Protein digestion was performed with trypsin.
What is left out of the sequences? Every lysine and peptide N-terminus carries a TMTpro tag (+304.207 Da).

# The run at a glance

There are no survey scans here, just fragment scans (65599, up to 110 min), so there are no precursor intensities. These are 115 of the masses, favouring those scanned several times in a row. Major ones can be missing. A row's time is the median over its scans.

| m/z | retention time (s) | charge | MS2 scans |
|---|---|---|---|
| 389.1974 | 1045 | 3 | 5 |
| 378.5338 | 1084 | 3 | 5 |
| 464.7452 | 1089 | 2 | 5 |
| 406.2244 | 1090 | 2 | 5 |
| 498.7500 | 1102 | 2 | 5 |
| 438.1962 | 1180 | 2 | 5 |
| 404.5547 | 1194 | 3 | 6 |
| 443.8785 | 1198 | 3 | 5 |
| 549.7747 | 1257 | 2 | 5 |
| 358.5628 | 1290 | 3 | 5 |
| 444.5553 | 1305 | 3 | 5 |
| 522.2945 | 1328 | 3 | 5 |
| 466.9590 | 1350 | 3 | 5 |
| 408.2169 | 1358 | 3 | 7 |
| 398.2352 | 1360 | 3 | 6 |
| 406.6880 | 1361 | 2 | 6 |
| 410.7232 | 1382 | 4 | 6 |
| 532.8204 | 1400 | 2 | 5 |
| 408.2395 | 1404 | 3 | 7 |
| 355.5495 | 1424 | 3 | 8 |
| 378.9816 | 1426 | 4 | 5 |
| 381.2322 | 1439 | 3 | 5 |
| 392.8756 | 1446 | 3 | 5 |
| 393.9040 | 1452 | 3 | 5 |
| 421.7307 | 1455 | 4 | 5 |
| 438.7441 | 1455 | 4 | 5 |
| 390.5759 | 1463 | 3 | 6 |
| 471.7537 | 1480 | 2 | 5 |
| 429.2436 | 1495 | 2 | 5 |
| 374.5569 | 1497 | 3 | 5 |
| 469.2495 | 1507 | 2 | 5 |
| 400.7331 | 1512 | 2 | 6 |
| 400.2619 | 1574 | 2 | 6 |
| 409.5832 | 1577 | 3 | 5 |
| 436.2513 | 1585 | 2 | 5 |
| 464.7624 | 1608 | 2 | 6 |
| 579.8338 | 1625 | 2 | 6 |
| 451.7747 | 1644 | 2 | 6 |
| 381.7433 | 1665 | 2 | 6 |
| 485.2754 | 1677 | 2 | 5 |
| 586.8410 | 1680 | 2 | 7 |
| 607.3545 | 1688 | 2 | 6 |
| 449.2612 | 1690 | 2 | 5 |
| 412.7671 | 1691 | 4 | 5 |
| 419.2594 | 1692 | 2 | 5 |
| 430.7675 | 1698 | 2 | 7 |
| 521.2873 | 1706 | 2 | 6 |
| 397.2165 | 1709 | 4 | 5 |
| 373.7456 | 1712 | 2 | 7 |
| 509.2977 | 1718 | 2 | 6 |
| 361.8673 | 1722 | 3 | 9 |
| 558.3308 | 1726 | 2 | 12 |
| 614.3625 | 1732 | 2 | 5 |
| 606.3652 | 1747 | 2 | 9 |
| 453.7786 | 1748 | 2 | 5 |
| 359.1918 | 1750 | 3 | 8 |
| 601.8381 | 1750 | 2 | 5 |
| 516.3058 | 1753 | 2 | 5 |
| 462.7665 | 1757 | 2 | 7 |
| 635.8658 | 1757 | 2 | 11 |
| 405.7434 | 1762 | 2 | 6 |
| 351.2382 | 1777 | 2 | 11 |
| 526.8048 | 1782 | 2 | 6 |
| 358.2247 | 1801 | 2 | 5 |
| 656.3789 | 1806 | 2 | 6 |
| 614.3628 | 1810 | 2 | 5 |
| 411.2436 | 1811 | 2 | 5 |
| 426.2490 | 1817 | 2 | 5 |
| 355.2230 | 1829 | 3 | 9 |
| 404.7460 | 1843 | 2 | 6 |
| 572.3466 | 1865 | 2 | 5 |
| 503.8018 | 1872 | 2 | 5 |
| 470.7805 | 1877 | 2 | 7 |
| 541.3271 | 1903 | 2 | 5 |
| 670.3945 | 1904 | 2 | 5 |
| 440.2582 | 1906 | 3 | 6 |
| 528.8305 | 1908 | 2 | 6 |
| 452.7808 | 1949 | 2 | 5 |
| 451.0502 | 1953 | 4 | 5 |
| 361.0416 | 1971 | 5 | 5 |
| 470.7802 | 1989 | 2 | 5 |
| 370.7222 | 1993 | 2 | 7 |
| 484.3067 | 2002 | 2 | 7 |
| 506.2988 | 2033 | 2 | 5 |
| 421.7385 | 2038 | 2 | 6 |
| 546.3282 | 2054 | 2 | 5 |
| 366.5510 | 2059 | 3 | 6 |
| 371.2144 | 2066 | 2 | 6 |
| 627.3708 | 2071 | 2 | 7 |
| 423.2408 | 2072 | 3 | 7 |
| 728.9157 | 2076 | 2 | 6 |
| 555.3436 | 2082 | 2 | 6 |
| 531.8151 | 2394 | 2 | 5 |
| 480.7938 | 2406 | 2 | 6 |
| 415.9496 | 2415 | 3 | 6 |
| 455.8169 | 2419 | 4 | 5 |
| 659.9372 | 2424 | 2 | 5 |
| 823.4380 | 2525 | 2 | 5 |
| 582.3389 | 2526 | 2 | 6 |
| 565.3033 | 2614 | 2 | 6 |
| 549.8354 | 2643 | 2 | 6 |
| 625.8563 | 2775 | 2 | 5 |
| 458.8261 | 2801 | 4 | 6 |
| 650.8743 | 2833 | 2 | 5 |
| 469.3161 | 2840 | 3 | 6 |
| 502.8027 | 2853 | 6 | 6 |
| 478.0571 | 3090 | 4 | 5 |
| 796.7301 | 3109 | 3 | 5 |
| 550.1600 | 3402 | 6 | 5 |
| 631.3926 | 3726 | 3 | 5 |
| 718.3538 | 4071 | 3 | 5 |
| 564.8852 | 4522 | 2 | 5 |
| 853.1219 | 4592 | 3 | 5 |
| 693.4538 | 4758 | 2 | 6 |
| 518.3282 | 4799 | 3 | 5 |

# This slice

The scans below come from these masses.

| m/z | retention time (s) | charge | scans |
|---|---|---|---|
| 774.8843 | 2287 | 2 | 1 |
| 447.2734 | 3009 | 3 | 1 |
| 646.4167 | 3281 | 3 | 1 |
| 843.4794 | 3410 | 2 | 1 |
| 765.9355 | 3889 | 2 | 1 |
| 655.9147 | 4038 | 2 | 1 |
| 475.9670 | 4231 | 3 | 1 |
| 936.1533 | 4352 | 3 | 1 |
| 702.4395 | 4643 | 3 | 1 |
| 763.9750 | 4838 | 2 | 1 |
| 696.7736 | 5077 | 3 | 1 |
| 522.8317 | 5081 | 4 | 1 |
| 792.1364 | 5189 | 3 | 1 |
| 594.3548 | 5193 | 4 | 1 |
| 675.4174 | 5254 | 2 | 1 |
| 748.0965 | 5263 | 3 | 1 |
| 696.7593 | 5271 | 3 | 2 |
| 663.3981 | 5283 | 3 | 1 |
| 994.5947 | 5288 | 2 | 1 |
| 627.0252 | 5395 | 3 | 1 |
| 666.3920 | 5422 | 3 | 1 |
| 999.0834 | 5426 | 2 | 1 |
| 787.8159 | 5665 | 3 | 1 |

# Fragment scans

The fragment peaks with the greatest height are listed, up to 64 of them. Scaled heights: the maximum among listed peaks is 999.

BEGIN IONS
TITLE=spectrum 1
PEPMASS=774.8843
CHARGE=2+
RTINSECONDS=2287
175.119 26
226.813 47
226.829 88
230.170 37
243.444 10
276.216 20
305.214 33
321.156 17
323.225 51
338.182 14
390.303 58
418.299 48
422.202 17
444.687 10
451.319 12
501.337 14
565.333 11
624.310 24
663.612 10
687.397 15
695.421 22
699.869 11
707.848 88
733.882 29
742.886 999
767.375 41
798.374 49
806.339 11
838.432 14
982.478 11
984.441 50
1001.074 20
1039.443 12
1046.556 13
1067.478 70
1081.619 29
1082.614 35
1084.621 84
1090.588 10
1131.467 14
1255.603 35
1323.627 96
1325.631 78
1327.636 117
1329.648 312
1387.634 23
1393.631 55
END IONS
Explained peaks:
y1 175.119
cleaved tag 305.214
y2-NH3 321.156
y2 338.182
a1 390.303
b1 418.299
y3-NH3 422.202
b2-CH4SO 501.337
b2 565.333
y5 624.310
b4-CH4SO 687.397
parent-CH4SO²⁺ 742.886
y7 798.374
b5 838.432
b7 982.478
y9 984.441
y10-CH4SO 1067.478
y10 1131.467
Match: LM(+15.99)GESSGQTYR
Probability correct: 90%
Could also be: n/a

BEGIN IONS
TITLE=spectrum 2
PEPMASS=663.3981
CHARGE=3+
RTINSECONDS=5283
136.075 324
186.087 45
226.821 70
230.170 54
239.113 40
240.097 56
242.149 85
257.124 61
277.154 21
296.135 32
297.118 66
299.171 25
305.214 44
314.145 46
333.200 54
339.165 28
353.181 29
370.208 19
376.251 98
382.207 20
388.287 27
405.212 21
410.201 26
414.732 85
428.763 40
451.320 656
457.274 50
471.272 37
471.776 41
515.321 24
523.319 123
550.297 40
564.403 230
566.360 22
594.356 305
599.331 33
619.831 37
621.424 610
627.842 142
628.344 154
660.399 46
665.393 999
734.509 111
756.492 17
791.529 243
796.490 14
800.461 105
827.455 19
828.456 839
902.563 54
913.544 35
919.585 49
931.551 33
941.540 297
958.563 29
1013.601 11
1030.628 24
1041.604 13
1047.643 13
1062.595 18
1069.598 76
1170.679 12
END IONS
Explained peaks:
Y immonium 136.075
internal QG 186.087
internal LQ 242.149
internal QQ 257.124
internal YL 277.154
internal QGL 299.171
cleaved tag 305.214
internal QQG 314.145
internal LQQ 370.208
b1 376.251
internal YLQ 405.212
y1 451.320
b2 523.319
y2 564.403
a3 566.360
b3 594.356
y3 621.424
b4 665.393
y4 734.509
y5 791.529
a5 800.461
b5 828.456
y6-NH3 902.563
a6 913.544
y6 919.585
b6 941.540
y7-NH3 1030.628
a7 1041.604
y7 1047.643
b7 1069.598
Match: AFAAYLQQGLGLK
Probability correct: 99%
Could also be: n/a
Further peaks fit a co-eluting peptide: VQGALTGMMMTLK [z=3] - b4 660.399, y4 796.490, b7 931.551, b8 1062.595

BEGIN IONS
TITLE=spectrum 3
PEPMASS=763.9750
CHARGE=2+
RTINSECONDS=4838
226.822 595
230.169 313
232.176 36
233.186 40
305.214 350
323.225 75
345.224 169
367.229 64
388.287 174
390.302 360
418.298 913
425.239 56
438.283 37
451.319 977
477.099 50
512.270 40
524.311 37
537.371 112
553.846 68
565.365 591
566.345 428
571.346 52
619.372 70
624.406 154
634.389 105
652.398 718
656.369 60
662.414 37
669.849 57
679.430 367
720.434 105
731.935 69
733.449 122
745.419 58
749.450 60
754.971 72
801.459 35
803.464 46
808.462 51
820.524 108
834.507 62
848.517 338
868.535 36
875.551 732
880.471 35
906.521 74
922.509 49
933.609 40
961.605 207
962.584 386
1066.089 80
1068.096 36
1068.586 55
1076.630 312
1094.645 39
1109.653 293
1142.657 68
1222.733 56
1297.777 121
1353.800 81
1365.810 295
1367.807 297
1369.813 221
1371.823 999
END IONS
Explained peaks:
cleaved tag 305.214
a1 390.302
b1 418.298
internal PVID 425.239
y5²⁺ 438.283
y1 451.319
a2 537.371
b2 565.365
y2 566.345
a3 624.406
b3-H2O 634.389
b3 652.398
y3 679.430
b4 749.450
parent-H2O²⁺ 754.971
a5 820.524
b5 848.517
y5 875.551
a6 933.609
b6 961.605
y6 962.584
b7 1076.630
y7 1109.653
Match: LFSPVIDK
Probability correct: 99%
Could also be: n/a

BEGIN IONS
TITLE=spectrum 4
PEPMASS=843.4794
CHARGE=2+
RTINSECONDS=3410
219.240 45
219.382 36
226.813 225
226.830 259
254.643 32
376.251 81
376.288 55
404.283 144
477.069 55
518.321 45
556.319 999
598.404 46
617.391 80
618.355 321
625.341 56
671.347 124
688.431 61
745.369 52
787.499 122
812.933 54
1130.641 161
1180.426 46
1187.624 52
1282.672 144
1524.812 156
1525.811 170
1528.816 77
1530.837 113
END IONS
Explained peaks:
a1 376.288
b1 404.283
b3 518.321
y5 556.319
b4 617.391
y6 671.347
b5 688.431
b6 787.499
b9 1130.641
y13 1282.672
Match: VGGVAVVEN(+0.98)GPQVR
Probability correct: 99%
Could also be: n/a

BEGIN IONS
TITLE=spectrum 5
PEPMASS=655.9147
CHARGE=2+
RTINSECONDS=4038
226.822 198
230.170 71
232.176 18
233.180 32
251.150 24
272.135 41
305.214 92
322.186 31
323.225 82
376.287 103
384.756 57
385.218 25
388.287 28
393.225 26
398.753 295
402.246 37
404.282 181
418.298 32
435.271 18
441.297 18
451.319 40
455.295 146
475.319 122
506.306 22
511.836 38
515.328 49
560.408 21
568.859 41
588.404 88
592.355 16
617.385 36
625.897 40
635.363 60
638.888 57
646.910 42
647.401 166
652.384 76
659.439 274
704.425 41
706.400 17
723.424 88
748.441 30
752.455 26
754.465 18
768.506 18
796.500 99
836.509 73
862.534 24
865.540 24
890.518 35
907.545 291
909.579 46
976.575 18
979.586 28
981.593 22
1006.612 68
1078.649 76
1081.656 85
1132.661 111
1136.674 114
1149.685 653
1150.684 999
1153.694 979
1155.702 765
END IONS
Explained peaks:
y2-NH3 272.135
cleaved tag 305.214
internal LAH 322.186
a1 376.287
y3-NH3 385.218
internal ALAH 393.225
b5²⁺ 398.753
y3 402.246
b1 404.282
internal LAHL 435.271
b6²⁺ 455.295
b2 475.319
b7²⁺ 511.836
y4 515.328
a3 560.408
b8²⁺ 568.859
b3 588.404
y5-NH3 635.363
parent-H2O²⁺ 646.910
parent-NH3²⁺ 647.401
y5 652.384
b4 659.439
y6-NH3 706.400
y6 723.424
a5 768.506
b5 796.500
y7 836.509
y8-NH3 890.518
y8 907.545
b6 909.579
Match: VALAHLLNR
Probability correct: 99%
Could also be: n/a

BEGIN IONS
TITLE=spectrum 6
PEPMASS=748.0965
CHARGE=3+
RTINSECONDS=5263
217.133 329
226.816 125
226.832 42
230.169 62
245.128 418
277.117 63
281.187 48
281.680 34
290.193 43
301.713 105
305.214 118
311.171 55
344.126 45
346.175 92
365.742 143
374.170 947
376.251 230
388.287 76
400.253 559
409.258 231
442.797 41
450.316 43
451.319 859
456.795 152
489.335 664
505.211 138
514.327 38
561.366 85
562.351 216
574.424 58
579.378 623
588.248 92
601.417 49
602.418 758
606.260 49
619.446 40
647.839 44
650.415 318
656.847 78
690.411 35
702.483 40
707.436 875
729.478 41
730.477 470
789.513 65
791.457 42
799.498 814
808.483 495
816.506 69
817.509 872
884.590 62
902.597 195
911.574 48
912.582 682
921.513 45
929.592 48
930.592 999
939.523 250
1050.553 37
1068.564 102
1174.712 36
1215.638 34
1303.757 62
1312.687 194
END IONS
Explained peaks:
internal PF-CO 217.133
internal PF 245.128
internal FE 277.117
y2-NH3²⁺ 281.680
y2²⁺ 290.193
cleaved tag 305.214
internal PFE 374.170
b1 376.251
y1 451.319
b2 489.335
internal PFEM 505.211
y2-H2O 561.366
y2-NH3 562.351
a3 574.424
y2 579.378
b3 602.418
internal PFEMT 606.260
y9-H2O²⁺ 647.839
y3 650.415
y9²⁺ 656.847
y4-NH3 690.411
a4 702.483
y4 707.436
b4 730.477
a5 789.513
y5-NH3 791.457
b5-H2O 799.498
y5 808.483
b5 817.509
a6 902.597
b6-H2O 912.582
y6-H2O 921.513
b6 930.592
y6 939.523
y7-H2O 1050.553
y7 1068.564
b8 1174.712
y8 1215.638
b9 1303.757
y9 1312.687
Match: ALLQSLPFEMTGAQK
Probability correct: 99%
Could also be: n/a

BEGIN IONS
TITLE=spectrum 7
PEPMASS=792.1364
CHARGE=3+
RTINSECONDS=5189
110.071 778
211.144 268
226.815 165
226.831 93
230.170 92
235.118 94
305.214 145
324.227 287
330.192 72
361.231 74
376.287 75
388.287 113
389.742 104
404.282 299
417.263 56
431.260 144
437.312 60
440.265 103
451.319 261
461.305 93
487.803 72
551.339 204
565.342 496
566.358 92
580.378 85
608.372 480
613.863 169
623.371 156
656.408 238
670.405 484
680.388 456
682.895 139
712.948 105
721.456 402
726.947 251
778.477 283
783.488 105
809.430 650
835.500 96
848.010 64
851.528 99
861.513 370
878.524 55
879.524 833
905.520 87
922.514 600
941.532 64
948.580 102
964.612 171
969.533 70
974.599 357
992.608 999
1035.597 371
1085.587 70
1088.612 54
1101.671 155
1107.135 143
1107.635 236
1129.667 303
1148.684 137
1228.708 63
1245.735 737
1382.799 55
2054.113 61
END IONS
Explained peaks:
H immonium 110.071
internal PL 211.144
internal HP 235.118
cleaved tag 305.214
internal PLL 324.227
a1 376.287
b1 404.282
internal PLLL 437.312
y1 451.319
b2 461.305
b8²⁺ 565.342
a3 580.378
b3 608.372
b9²⁺ 613.863
y8²⁺ 623.371
b10²⁺ 670.405
y3 680.388
y9-H2O²⁺ 682.895
b4 721.456
b11²⁺ 726.947
b5 778.477
b12²⁺ 783.488
y4 809.430
b13²⁺ 848.010
a6 851.528
b6-H2O 861.513
b6 879.524
b14²⁺ 905.520
y5 922.514
a7 964.612
b7-H2O 974.599
b7 992.608
y6 1035.597
a8 1101.671
b8 1129.667
y7 1148.684
y8-NH3 1228.708
y8 1245.735
y9 1382.799
Match: VGFIGTLHPLLLEDNK
Probability correct: 99%
Could also be: n/a

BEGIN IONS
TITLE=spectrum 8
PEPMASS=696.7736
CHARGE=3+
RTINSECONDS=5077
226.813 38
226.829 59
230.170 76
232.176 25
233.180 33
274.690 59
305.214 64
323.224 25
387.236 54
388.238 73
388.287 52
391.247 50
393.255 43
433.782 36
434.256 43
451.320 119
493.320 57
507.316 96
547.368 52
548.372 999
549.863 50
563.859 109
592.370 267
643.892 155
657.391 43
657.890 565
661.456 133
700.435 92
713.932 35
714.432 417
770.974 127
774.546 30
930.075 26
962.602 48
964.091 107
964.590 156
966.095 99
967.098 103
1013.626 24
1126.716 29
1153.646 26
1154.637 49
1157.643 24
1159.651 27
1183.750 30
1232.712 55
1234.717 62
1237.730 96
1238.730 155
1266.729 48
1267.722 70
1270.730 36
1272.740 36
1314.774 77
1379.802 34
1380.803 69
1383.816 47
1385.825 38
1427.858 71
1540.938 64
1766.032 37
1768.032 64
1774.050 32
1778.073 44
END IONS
Explained peaks:
y2²⁺ 274.690
cleaved tag 305.214
b2²⁺ 433.782
b1 434.256
y1 451.320
b3²⁺ 507.316
y2 548.372
b4²⁺ 563.859
b5²⁺ 592.370
b6²⁺ 657.890
y3 661.456
b7²⁺ 714.432
b8²⁺ 770.974
y4 774.546
y6 962.602
b3 1013.626
b4 1126.716
b6 1314.774
b7 1427.858
b8 1540.938
Match: EKFLGMIIPK
Probability correct: 99%
Could also be: n/a

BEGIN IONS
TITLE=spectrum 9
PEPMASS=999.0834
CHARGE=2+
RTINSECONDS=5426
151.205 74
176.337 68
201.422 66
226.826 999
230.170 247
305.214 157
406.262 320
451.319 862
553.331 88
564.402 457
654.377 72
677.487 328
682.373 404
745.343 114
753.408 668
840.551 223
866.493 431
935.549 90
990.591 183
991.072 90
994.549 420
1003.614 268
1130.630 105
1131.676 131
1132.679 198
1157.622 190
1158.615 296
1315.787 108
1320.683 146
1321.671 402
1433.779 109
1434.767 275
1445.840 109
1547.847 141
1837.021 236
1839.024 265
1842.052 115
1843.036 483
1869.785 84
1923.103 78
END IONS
Explained peaks:
cleaved tag 305.214
b1 406.262
y1 451.319
b2 553.331
y2 564.402
a3 654.377
y3 677.487
b3 682.373
b4 753.408
y4 840.551
b5 866.493
b6 994.549
y5 1003.614
y6 1131.676
b7 1157.622
y8 1315.787
b8 1320.683
Match: TFEAIQYYLLK
Probability correct: 99%
Could also be: n/a

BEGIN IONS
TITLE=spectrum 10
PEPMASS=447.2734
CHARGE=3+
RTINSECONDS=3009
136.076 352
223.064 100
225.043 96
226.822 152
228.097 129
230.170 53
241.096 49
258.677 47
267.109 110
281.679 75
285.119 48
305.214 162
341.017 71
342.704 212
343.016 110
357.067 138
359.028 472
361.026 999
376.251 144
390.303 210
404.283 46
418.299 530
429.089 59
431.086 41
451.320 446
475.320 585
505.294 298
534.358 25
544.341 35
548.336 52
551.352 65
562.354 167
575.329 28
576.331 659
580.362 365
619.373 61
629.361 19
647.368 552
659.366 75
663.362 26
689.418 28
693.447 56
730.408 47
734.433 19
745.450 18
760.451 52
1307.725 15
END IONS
Explained peaks:
y2-H2O²⁺ 281.679
cleaved tag 305.214
b1 376.251
y1 451.320
b2 505.294
a3 548.336
y2-H2O 562.354
b3 576.331
y2 580.362
a4 619.373
b4-H2O 629.361
b4 647.368
y3 693.447
b5 760.451
Match: AEAALEK
Probability correct: 99%
Could also be: n/a

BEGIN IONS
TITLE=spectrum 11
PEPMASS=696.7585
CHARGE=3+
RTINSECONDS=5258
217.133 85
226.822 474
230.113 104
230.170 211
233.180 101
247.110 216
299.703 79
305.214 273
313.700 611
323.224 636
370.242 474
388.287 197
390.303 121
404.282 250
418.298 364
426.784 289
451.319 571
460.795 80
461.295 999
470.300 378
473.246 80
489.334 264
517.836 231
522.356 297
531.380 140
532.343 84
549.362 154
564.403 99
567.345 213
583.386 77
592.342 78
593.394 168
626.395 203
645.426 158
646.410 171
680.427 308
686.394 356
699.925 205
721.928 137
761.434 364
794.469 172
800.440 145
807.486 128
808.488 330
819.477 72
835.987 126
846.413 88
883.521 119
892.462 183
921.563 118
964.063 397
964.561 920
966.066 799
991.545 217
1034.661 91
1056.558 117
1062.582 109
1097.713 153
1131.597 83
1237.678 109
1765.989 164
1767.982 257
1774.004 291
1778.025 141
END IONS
Explained peaks:
internal SAA 230.113
cleaved tag 305.214
b3²⁺ 313.700
b4²⁺ 370.242
b5²⁺ 426.784
y1 451.319
b6-H2O²⁺ 461.295
b6²⁺ 470.300
b2 489.334
b7-H2O²⁺ 517.836
y2 522.356
b8²⁺ 583.386
y3 593.394
b3 626.395
y4 680.427
y5 794.469
b13²⁺ 819.477
b7-H2O 1034.661
Match: ALHLLSLIENSAAK
Probability correct: 95%
Could also be: n/a

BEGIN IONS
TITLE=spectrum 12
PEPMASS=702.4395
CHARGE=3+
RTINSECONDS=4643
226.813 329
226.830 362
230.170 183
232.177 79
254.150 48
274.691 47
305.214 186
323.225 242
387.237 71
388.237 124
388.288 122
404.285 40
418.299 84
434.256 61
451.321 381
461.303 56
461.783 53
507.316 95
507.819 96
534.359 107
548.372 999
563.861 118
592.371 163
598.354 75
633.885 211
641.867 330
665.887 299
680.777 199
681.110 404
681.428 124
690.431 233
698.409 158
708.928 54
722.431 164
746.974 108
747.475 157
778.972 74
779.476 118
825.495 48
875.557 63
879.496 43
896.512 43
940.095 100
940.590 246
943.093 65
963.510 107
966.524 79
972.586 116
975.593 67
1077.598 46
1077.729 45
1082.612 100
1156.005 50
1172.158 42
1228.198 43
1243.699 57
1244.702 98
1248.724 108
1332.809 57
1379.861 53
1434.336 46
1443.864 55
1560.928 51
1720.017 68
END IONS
Explained peaks:
y2²⁺ 274.691
cleaved tag 305.214
b1 434.256
y1 451.321
b3²⁺ 507.316
b3²⁺ iso1 507.819
y2 548.372
b4²⁺ 563.861
b5²⁺ 592.371
b6²⁺ 665.887
parent-CH4SO³⁺ 680.777
parent-CH4SO³⁺ iso1 681.110
b7²⁺ 722.431
b8²⁺ 778.972
b8²⁺ iso1 779.476
b7-CH4SO 1379.861
b7 1443.864
Match: EKFLGM(+15.99)IIPK at M+1
Probability correct: 99%
Could also be: n/a

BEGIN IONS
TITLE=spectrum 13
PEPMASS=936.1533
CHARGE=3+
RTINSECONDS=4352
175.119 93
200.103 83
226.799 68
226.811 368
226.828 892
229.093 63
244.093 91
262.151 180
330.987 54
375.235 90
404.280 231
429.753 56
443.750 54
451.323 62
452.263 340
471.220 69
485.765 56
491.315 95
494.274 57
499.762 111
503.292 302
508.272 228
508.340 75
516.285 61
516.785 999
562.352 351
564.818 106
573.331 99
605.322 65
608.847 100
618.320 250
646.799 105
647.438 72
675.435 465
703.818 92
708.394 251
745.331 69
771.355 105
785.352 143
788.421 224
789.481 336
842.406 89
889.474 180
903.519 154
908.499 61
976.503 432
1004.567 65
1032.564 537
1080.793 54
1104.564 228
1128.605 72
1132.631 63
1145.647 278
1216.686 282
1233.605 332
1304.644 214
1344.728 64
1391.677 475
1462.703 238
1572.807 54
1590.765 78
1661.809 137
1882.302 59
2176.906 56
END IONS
Explained peaks:
y1 175.119
internal AQ 200.103
internal NN 229.093
internal NE 244.093
y2 262.151
y3 375.235
b1 404.280
internal LNNE 471.220
b2 491.315
y4 503.292
b3 562.352
y5 618.320
a4 647.438
b4 675.435
y7 788.421
b5 789.481
y8 889.474
b6 903.519
y9 976.503
a7 1004.567
b7 1032.564
y10 1104.564
b8 1145.647
b9 1216.686
y11 1233.605
y12 1304.644
y13 1391.677
y14 1462.703
y15 1590.765
y16 1661.809
Match: VSALNNEIAQASAEQSTGIDQISR
Probability correct: 99%
Could also be: n/a

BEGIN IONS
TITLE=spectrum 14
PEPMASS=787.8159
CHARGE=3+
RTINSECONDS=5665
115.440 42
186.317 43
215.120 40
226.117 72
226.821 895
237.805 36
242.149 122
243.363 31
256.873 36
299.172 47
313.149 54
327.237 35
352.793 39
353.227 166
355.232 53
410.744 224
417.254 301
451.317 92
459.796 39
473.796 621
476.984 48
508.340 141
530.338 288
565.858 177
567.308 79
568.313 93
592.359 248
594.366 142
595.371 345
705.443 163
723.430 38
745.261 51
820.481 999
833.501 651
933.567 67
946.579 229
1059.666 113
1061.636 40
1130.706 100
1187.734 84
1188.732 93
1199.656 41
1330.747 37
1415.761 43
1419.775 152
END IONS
Explained peaks:
internal PQ 226.117
internal LQ 242.149
internal GLQ 299.172
internal PQS 313.149
internal LLQ 355.232
y5²⁺ 410.744
y1 451.317
y2 508.340
b3 592.359
y3 595.371
b4 705.443
y4 723.430
y5 820.481
b5 833.501
y6 933.567
b6 946.579
b7 1059.666
b8 1130.706
b9 1187.734
b9 iso1 1188.732
Match: SSLLQILAGLQIPQSGK
Probability correct: 99%
Could also be: n/a

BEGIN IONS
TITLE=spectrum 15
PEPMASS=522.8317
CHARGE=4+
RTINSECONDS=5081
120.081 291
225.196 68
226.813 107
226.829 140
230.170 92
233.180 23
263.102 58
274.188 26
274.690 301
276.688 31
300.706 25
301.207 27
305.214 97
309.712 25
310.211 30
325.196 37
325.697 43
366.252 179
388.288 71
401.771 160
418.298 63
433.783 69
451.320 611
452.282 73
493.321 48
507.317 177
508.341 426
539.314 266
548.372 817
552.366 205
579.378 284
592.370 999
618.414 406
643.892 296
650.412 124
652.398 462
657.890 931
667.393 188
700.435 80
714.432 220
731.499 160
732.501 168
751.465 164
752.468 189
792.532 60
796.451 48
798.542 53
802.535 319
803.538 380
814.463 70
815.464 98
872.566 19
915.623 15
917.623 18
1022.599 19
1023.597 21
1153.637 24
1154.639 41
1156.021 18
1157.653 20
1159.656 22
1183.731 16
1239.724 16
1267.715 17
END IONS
The same neutral mass as scan 8, in a different charge state and at about the same time. Recurring here: scan 8's b2²⁺, b3²⁺, b5²⁺, b6²⁺, b7²⁺, y1, y2 and y2²⁺.
Explained peaks:
F immonium 120.081
y2²⁺ 274.690
cleaved tag 305.214
b2²⁺ 433.783
y1 451.320
b3²⁺ 507.317
y2 548.372
b5²⁺ 592.370
b6²⁺ 657.890
b7²⁺ 714.432
b5 1183.731
Match: EKFLGMIIPK
Probability correct: 99%
Could also be: n/a
Further peaks fit a co-eluting peptide: LTVIALAAGK [z=3] - y2 508.341, y3 579.378, b3 618.414, y4 650.412, b4 731.499, b5 802.535, b6 915.623

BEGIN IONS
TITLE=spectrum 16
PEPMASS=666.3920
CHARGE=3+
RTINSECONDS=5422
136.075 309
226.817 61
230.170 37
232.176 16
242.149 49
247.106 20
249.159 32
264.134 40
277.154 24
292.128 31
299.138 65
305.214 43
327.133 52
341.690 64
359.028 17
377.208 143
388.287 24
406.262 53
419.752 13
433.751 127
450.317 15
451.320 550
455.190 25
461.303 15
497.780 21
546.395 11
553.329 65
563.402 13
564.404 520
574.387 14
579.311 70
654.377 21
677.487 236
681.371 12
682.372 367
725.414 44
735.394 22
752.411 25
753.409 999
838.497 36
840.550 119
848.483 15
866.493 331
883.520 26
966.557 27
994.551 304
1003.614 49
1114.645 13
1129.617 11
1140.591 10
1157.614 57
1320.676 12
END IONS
Same neutral mass as scan 9, in a different charge state and at about the same time. The peaks in common include scan 9's b6, b7, b8, y1, y2, y3, y4 and y5.
Explained peaks:
Y immonium 136.075
internal IQ 242.149
internal YL-CO 249.159
internal QY-CO 264.134
internal YL 277.154
internal QY 292.128
internal YY-CO 299.138
cleaved tag 305.214
internal YY 327.133
b1 406.262
y1 451.320
internal QYY 455.190
y2-H2O 546.395
b2 553.329
y2 564.404
a3 654.377
y3 677.487
b3 682.372
a4 725.414
b4-H2O 735.394
b4 753.409
a5 838.497
y4 840.550
b5-H2O 848.483
b5 866.493
a6 966.557
b6 994.551
y5 1003.614
y6-NH3 1114.645
a7 1129.617
b7-NH3 1140.591
b7 1157.614
b8 1320.676
Match: TFEAIQYYLLK
Probability correct: 99%
Could also be: n/a

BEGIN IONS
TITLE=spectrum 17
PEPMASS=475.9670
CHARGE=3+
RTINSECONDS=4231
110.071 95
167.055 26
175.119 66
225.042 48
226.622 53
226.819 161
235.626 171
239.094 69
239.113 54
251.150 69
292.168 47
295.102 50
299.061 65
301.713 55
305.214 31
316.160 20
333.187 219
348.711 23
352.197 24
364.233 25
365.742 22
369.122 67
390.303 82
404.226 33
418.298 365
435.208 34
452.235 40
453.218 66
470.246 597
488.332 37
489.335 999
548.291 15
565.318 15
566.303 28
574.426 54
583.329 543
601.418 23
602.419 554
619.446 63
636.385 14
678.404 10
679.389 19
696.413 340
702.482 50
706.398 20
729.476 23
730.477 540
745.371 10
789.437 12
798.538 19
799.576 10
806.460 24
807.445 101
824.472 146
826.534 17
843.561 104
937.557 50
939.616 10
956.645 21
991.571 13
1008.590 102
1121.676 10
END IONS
Explained peaks:
H immonium 110.071
y1 175.119
y4-H2O²⁺ 226.622
y4²⁺ 235.626
internal HT 239.113
internal LH 251.150
y5²⁺ 292.168
cleaved tag 305.214
y3-NH3 316.160
y3 333.187
y6²⁺ 348.711
internal LHT 352.197
internal ILH 364.233
a1 390.303
y7-NH3²⁺ 404.226
b1 418.298
y4-H2O 452.235
y4-NH3 453.218
y4 470.246
b2 489.335
y5-H2O 565.318
y5-NH3 566.303
a3 574.426
y5 583.329
b3 602.419
y6-H2O 678.404
y6-NH3 679.389
y6 696.413
a4 702.482
b4 730.477
y7-H2O 806.460
y7-NH3 807.445
y7 824.472
b5-NH3 826.534
b5 843.561
y8 937.557
b6-NH3 939.616
b6 956.645
y9-NH3 991.571
y9 1008.590
Match: IALQILHTGR
Probability correct: 99%
Could also be: n/a

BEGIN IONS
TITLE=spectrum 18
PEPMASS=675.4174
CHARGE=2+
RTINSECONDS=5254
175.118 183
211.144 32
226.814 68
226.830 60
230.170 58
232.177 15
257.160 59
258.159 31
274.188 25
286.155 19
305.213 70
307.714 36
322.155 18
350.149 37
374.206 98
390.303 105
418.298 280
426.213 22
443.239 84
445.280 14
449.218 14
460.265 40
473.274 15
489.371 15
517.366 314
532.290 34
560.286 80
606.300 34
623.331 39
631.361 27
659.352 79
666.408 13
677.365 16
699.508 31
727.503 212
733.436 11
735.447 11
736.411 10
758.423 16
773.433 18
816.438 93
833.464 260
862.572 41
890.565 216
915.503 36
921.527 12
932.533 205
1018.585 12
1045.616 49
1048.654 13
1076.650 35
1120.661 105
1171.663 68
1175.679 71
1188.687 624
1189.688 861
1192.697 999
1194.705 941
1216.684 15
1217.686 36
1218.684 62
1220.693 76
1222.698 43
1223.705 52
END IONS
Explained peaks:
y1 175.118
y2-NH3 257.160
y2 274.188
cleaved tag 305.213
internal PLY 374.206
a1 390.303
b1 418.298
y3-NH3 443.239
internal YWV 449.218
y3 460.265
internal VPLY 473.274
a2 489.371
b2 517.366
internal PLYW 560.286
y4-NH3 606.300
y4 623.331
internal PLYWV 659.352
parent-H2O²⁺ 666.408
a4 699.508
b4 727.503
y5 736.411
y6-NH3 816.438
y6 833.464
a5 862.572
b5 890.565
y7-NH3 915.503
y7 932.533
a6 1048.654
b6 1076.650
Match: IVPLYWVR
Probability correct: 99%
Could also be: n/a

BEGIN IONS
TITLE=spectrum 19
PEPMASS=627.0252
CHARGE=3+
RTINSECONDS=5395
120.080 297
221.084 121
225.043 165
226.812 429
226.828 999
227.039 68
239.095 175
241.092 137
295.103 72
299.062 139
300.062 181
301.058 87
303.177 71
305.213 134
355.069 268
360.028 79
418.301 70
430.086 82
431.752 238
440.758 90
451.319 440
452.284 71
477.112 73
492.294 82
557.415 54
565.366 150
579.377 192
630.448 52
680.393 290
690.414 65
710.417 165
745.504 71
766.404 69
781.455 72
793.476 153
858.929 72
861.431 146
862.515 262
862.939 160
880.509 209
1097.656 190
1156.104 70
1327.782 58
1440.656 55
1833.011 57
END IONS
Explained peaks:
F immonium 120.080
cleaved tag 305.213
y1 451.319
b1 452.284
b2 565.366
y2 579.377
b3 680.393
y3 710.417
y4 781.455
b4 793.476
b5 880.509
Match: FLDLSFAAMQK
Probability correct: 99%
Could also be: n/a

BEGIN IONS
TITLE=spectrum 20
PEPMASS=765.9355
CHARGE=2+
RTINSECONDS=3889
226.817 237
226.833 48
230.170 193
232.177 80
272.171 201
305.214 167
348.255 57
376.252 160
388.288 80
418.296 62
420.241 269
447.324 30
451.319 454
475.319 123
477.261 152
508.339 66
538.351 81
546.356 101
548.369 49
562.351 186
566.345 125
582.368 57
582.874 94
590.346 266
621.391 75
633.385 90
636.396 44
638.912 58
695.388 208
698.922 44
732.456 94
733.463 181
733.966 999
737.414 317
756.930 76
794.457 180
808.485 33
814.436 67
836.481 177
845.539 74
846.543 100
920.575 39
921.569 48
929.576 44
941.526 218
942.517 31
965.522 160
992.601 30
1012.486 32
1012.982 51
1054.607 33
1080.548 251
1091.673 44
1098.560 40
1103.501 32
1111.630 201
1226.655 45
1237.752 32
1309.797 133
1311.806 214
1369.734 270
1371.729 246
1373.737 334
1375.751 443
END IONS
Explained peaks:
cleaved tag 305.214
b1 420.241
y1 451.319
b2 477.261
a3 562.351
y2 566.345
b3 590.346
y3 695.388
b4 737.414
parent-H2O²⁺ 756.930
y4 794.457
a5 808.485
b5 836.481
y5 941.526
b6 965.522
y6 1054.607
b7 1080.548
y7 1111.630
Match: DGIFVEDK
Probability correct: 99%
Could also be: n/a
Further peaks fit a co-eluting peptide: AVASVLM(+15.99)SK [z=2] - b2 475.319, y2 538.351, b3 546.356, b4 633.385, b5 732.456, b6 845.539

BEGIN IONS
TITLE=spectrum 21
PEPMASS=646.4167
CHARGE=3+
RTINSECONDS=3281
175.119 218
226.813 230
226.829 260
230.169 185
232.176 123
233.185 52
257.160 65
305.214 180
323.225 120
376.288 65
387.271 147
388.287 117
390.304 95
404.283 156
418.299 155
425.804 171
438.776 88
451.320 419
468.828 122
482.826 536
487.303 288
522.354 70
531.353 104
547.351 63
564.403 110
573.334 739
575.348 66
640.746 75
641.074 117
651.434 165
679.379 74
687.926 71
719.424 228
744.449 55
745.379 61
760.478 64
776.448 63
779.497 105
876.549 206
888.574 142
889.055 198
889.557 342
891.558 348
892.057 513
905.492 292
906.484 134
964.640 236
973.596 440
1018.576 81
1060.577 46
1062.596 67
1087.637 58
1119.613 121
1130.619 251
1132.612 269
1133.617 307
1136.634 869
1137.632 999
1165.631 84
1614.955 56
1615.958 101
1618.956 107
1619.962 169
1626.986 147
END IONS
Explained peaks:
cleaved tag 305.214
a1 390.304
b1 418.299
b2²⁺ 425.804
y5²⁺ 438.776
y1 451.320
b3²⁺ 482.826
y6²⁺ 487.303
b4-H2O²⁺ 522.354
b4²⁺ 531.353
y2 564.403
parent-NH3³⁺ 640.746
parent-NH3³⁺ iso1 641.074
y3 651.434
y8²⁺ 760.478
y4 779.497
y5 876.549
b3 964.640
y6 973.596
y7 1087.637
Match: LKNPPQSLK
Probability correct: 99%
Could also be: n/a
Further peaks fit a co-eluting peptide: VTVDGEIVR [z=2] - y1 175.119, y3 387.271, y5 573.334, b4 719.424, b5 776.448, b6 905.492, b7 1018.576

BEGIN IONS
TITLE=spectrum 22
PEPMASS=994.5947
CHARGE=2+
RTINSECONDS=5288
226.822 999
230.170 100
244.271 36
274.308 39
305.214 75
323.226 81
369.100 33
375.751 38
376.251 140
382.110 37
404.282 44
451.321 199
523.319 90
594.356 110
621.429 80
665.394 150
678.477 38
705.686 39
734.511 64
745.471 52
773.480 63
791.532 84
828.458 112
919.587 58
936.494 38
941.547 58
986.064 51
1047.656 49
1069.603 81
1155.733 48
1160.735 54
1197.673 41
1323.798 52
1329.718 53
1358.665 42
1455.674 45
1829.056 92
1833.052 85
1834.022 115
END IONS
Same neutral mass as scan 2, in a different charge state and at about the same time. Recurring here: scan 2's b6, b7, y1, y3, y4, y5, y6 and y7.
Explained peaks:
cleaved tag 305.214
b1 376.251
y1 451.321
b2 523.319
b3 594.356
y3 621.429
b4 665.394
y4 734.511
y5 791.532
b5 828.458
y6 919.587
b6 941.547
y7 1047.656
b7 1069.603
y8 1160.735
b8 1197.673
y9 1323.798
Match: AFAAYLQQGLGLK
Probability correct: 99%
Could also be: n/a

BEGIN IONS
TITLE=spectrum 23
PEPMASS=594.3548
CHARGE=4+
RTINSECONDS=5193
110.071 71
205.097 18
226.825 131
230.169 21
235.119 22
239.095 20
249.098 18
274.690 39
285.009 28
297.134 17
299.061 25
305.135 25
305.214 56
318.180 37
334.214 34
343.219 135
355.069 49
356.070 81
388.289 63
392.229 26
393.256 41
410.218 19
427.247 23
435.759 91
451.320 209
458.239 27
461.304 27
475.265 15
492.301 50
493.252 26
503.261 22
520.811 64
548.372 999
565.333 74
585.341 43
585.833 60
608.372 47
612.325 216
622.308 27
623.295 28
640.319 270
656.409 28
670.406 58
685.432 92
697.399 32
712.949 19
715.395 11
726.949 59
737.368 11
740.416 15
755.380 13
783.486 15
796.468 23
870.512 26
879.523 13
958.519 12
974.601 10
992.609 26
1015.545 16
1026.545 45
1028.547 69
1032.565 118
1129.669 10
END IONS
Same neutral mass as scan 7, at another charge and at about the same time. Recurring here: scan 7's b6, b7, b8, b8²⁺, b10²⁺, b11²⁺, b12²⁺ and y1.
Explained peaks:
H immonium 110.071
cleaved tag 305.214
y1 451.320
b2 461.304
b8²⁺ 565.333
b3 608.372
b10²⁺ 670.406
b11²⁺ 726.949
b12²⁺ 783.486
b6 879.523
b7-H2O 974.601
b7 992.609
b8 1129.669
Match: VGFIGTLHPLLLEDNK
Probability correct: 99%
Could also be: n/a

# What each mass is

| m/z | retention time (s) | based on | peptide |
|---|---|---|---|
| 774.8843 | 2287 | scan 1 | LM(+15.99)GESSGQTYR |
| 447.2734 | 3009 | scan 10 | AEAALEK |
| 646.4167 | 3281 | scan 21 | LKNPPQSLK |
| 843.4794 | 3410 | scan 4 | VGGVAVVEN(+0.98)GPQVR |
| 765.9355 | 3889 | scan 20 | DGIFVEDK |
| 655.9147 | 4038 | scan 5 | VALAHLLNR |
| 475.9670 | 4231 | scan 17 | IALQILHTGR |
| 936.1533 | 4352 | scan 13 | VSALNNEIAQASAEQSTGIDQISR |
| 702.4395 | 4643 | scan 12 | EKFLGM(+15.99)IIPK at M+1 |
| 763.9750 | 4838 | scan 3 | LFSPVIDK |
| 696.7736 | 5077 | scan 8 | EKFLGMIIPK |
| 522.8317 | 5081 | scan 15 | EKFLGMIIPK |
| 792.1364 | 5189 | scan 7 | VGFIGTLHPLLLEDNK |
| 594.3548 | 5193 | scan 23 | VGFIGTLHPLLLEDNK |
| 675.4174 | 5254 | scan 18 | IVPLYWVR |
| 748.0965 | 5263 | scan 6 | ALLQSLPFEMTGAQK |
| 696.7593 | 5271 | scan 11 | ALHLLSLIENSAAK |
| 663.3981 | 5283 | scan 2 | AFAAYLQQGLGLK |
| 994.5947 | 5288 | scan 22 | AFAAYLQQGLGLK |
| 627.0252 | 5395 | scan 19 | FLDLSFAAMQK |
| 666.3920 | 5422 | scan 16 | TFEAIQYYLLK |
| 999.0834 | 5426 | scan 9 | TFEAIQYYLLK |
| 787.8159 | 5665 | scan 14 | SSLLQILAGLQIPQSGK |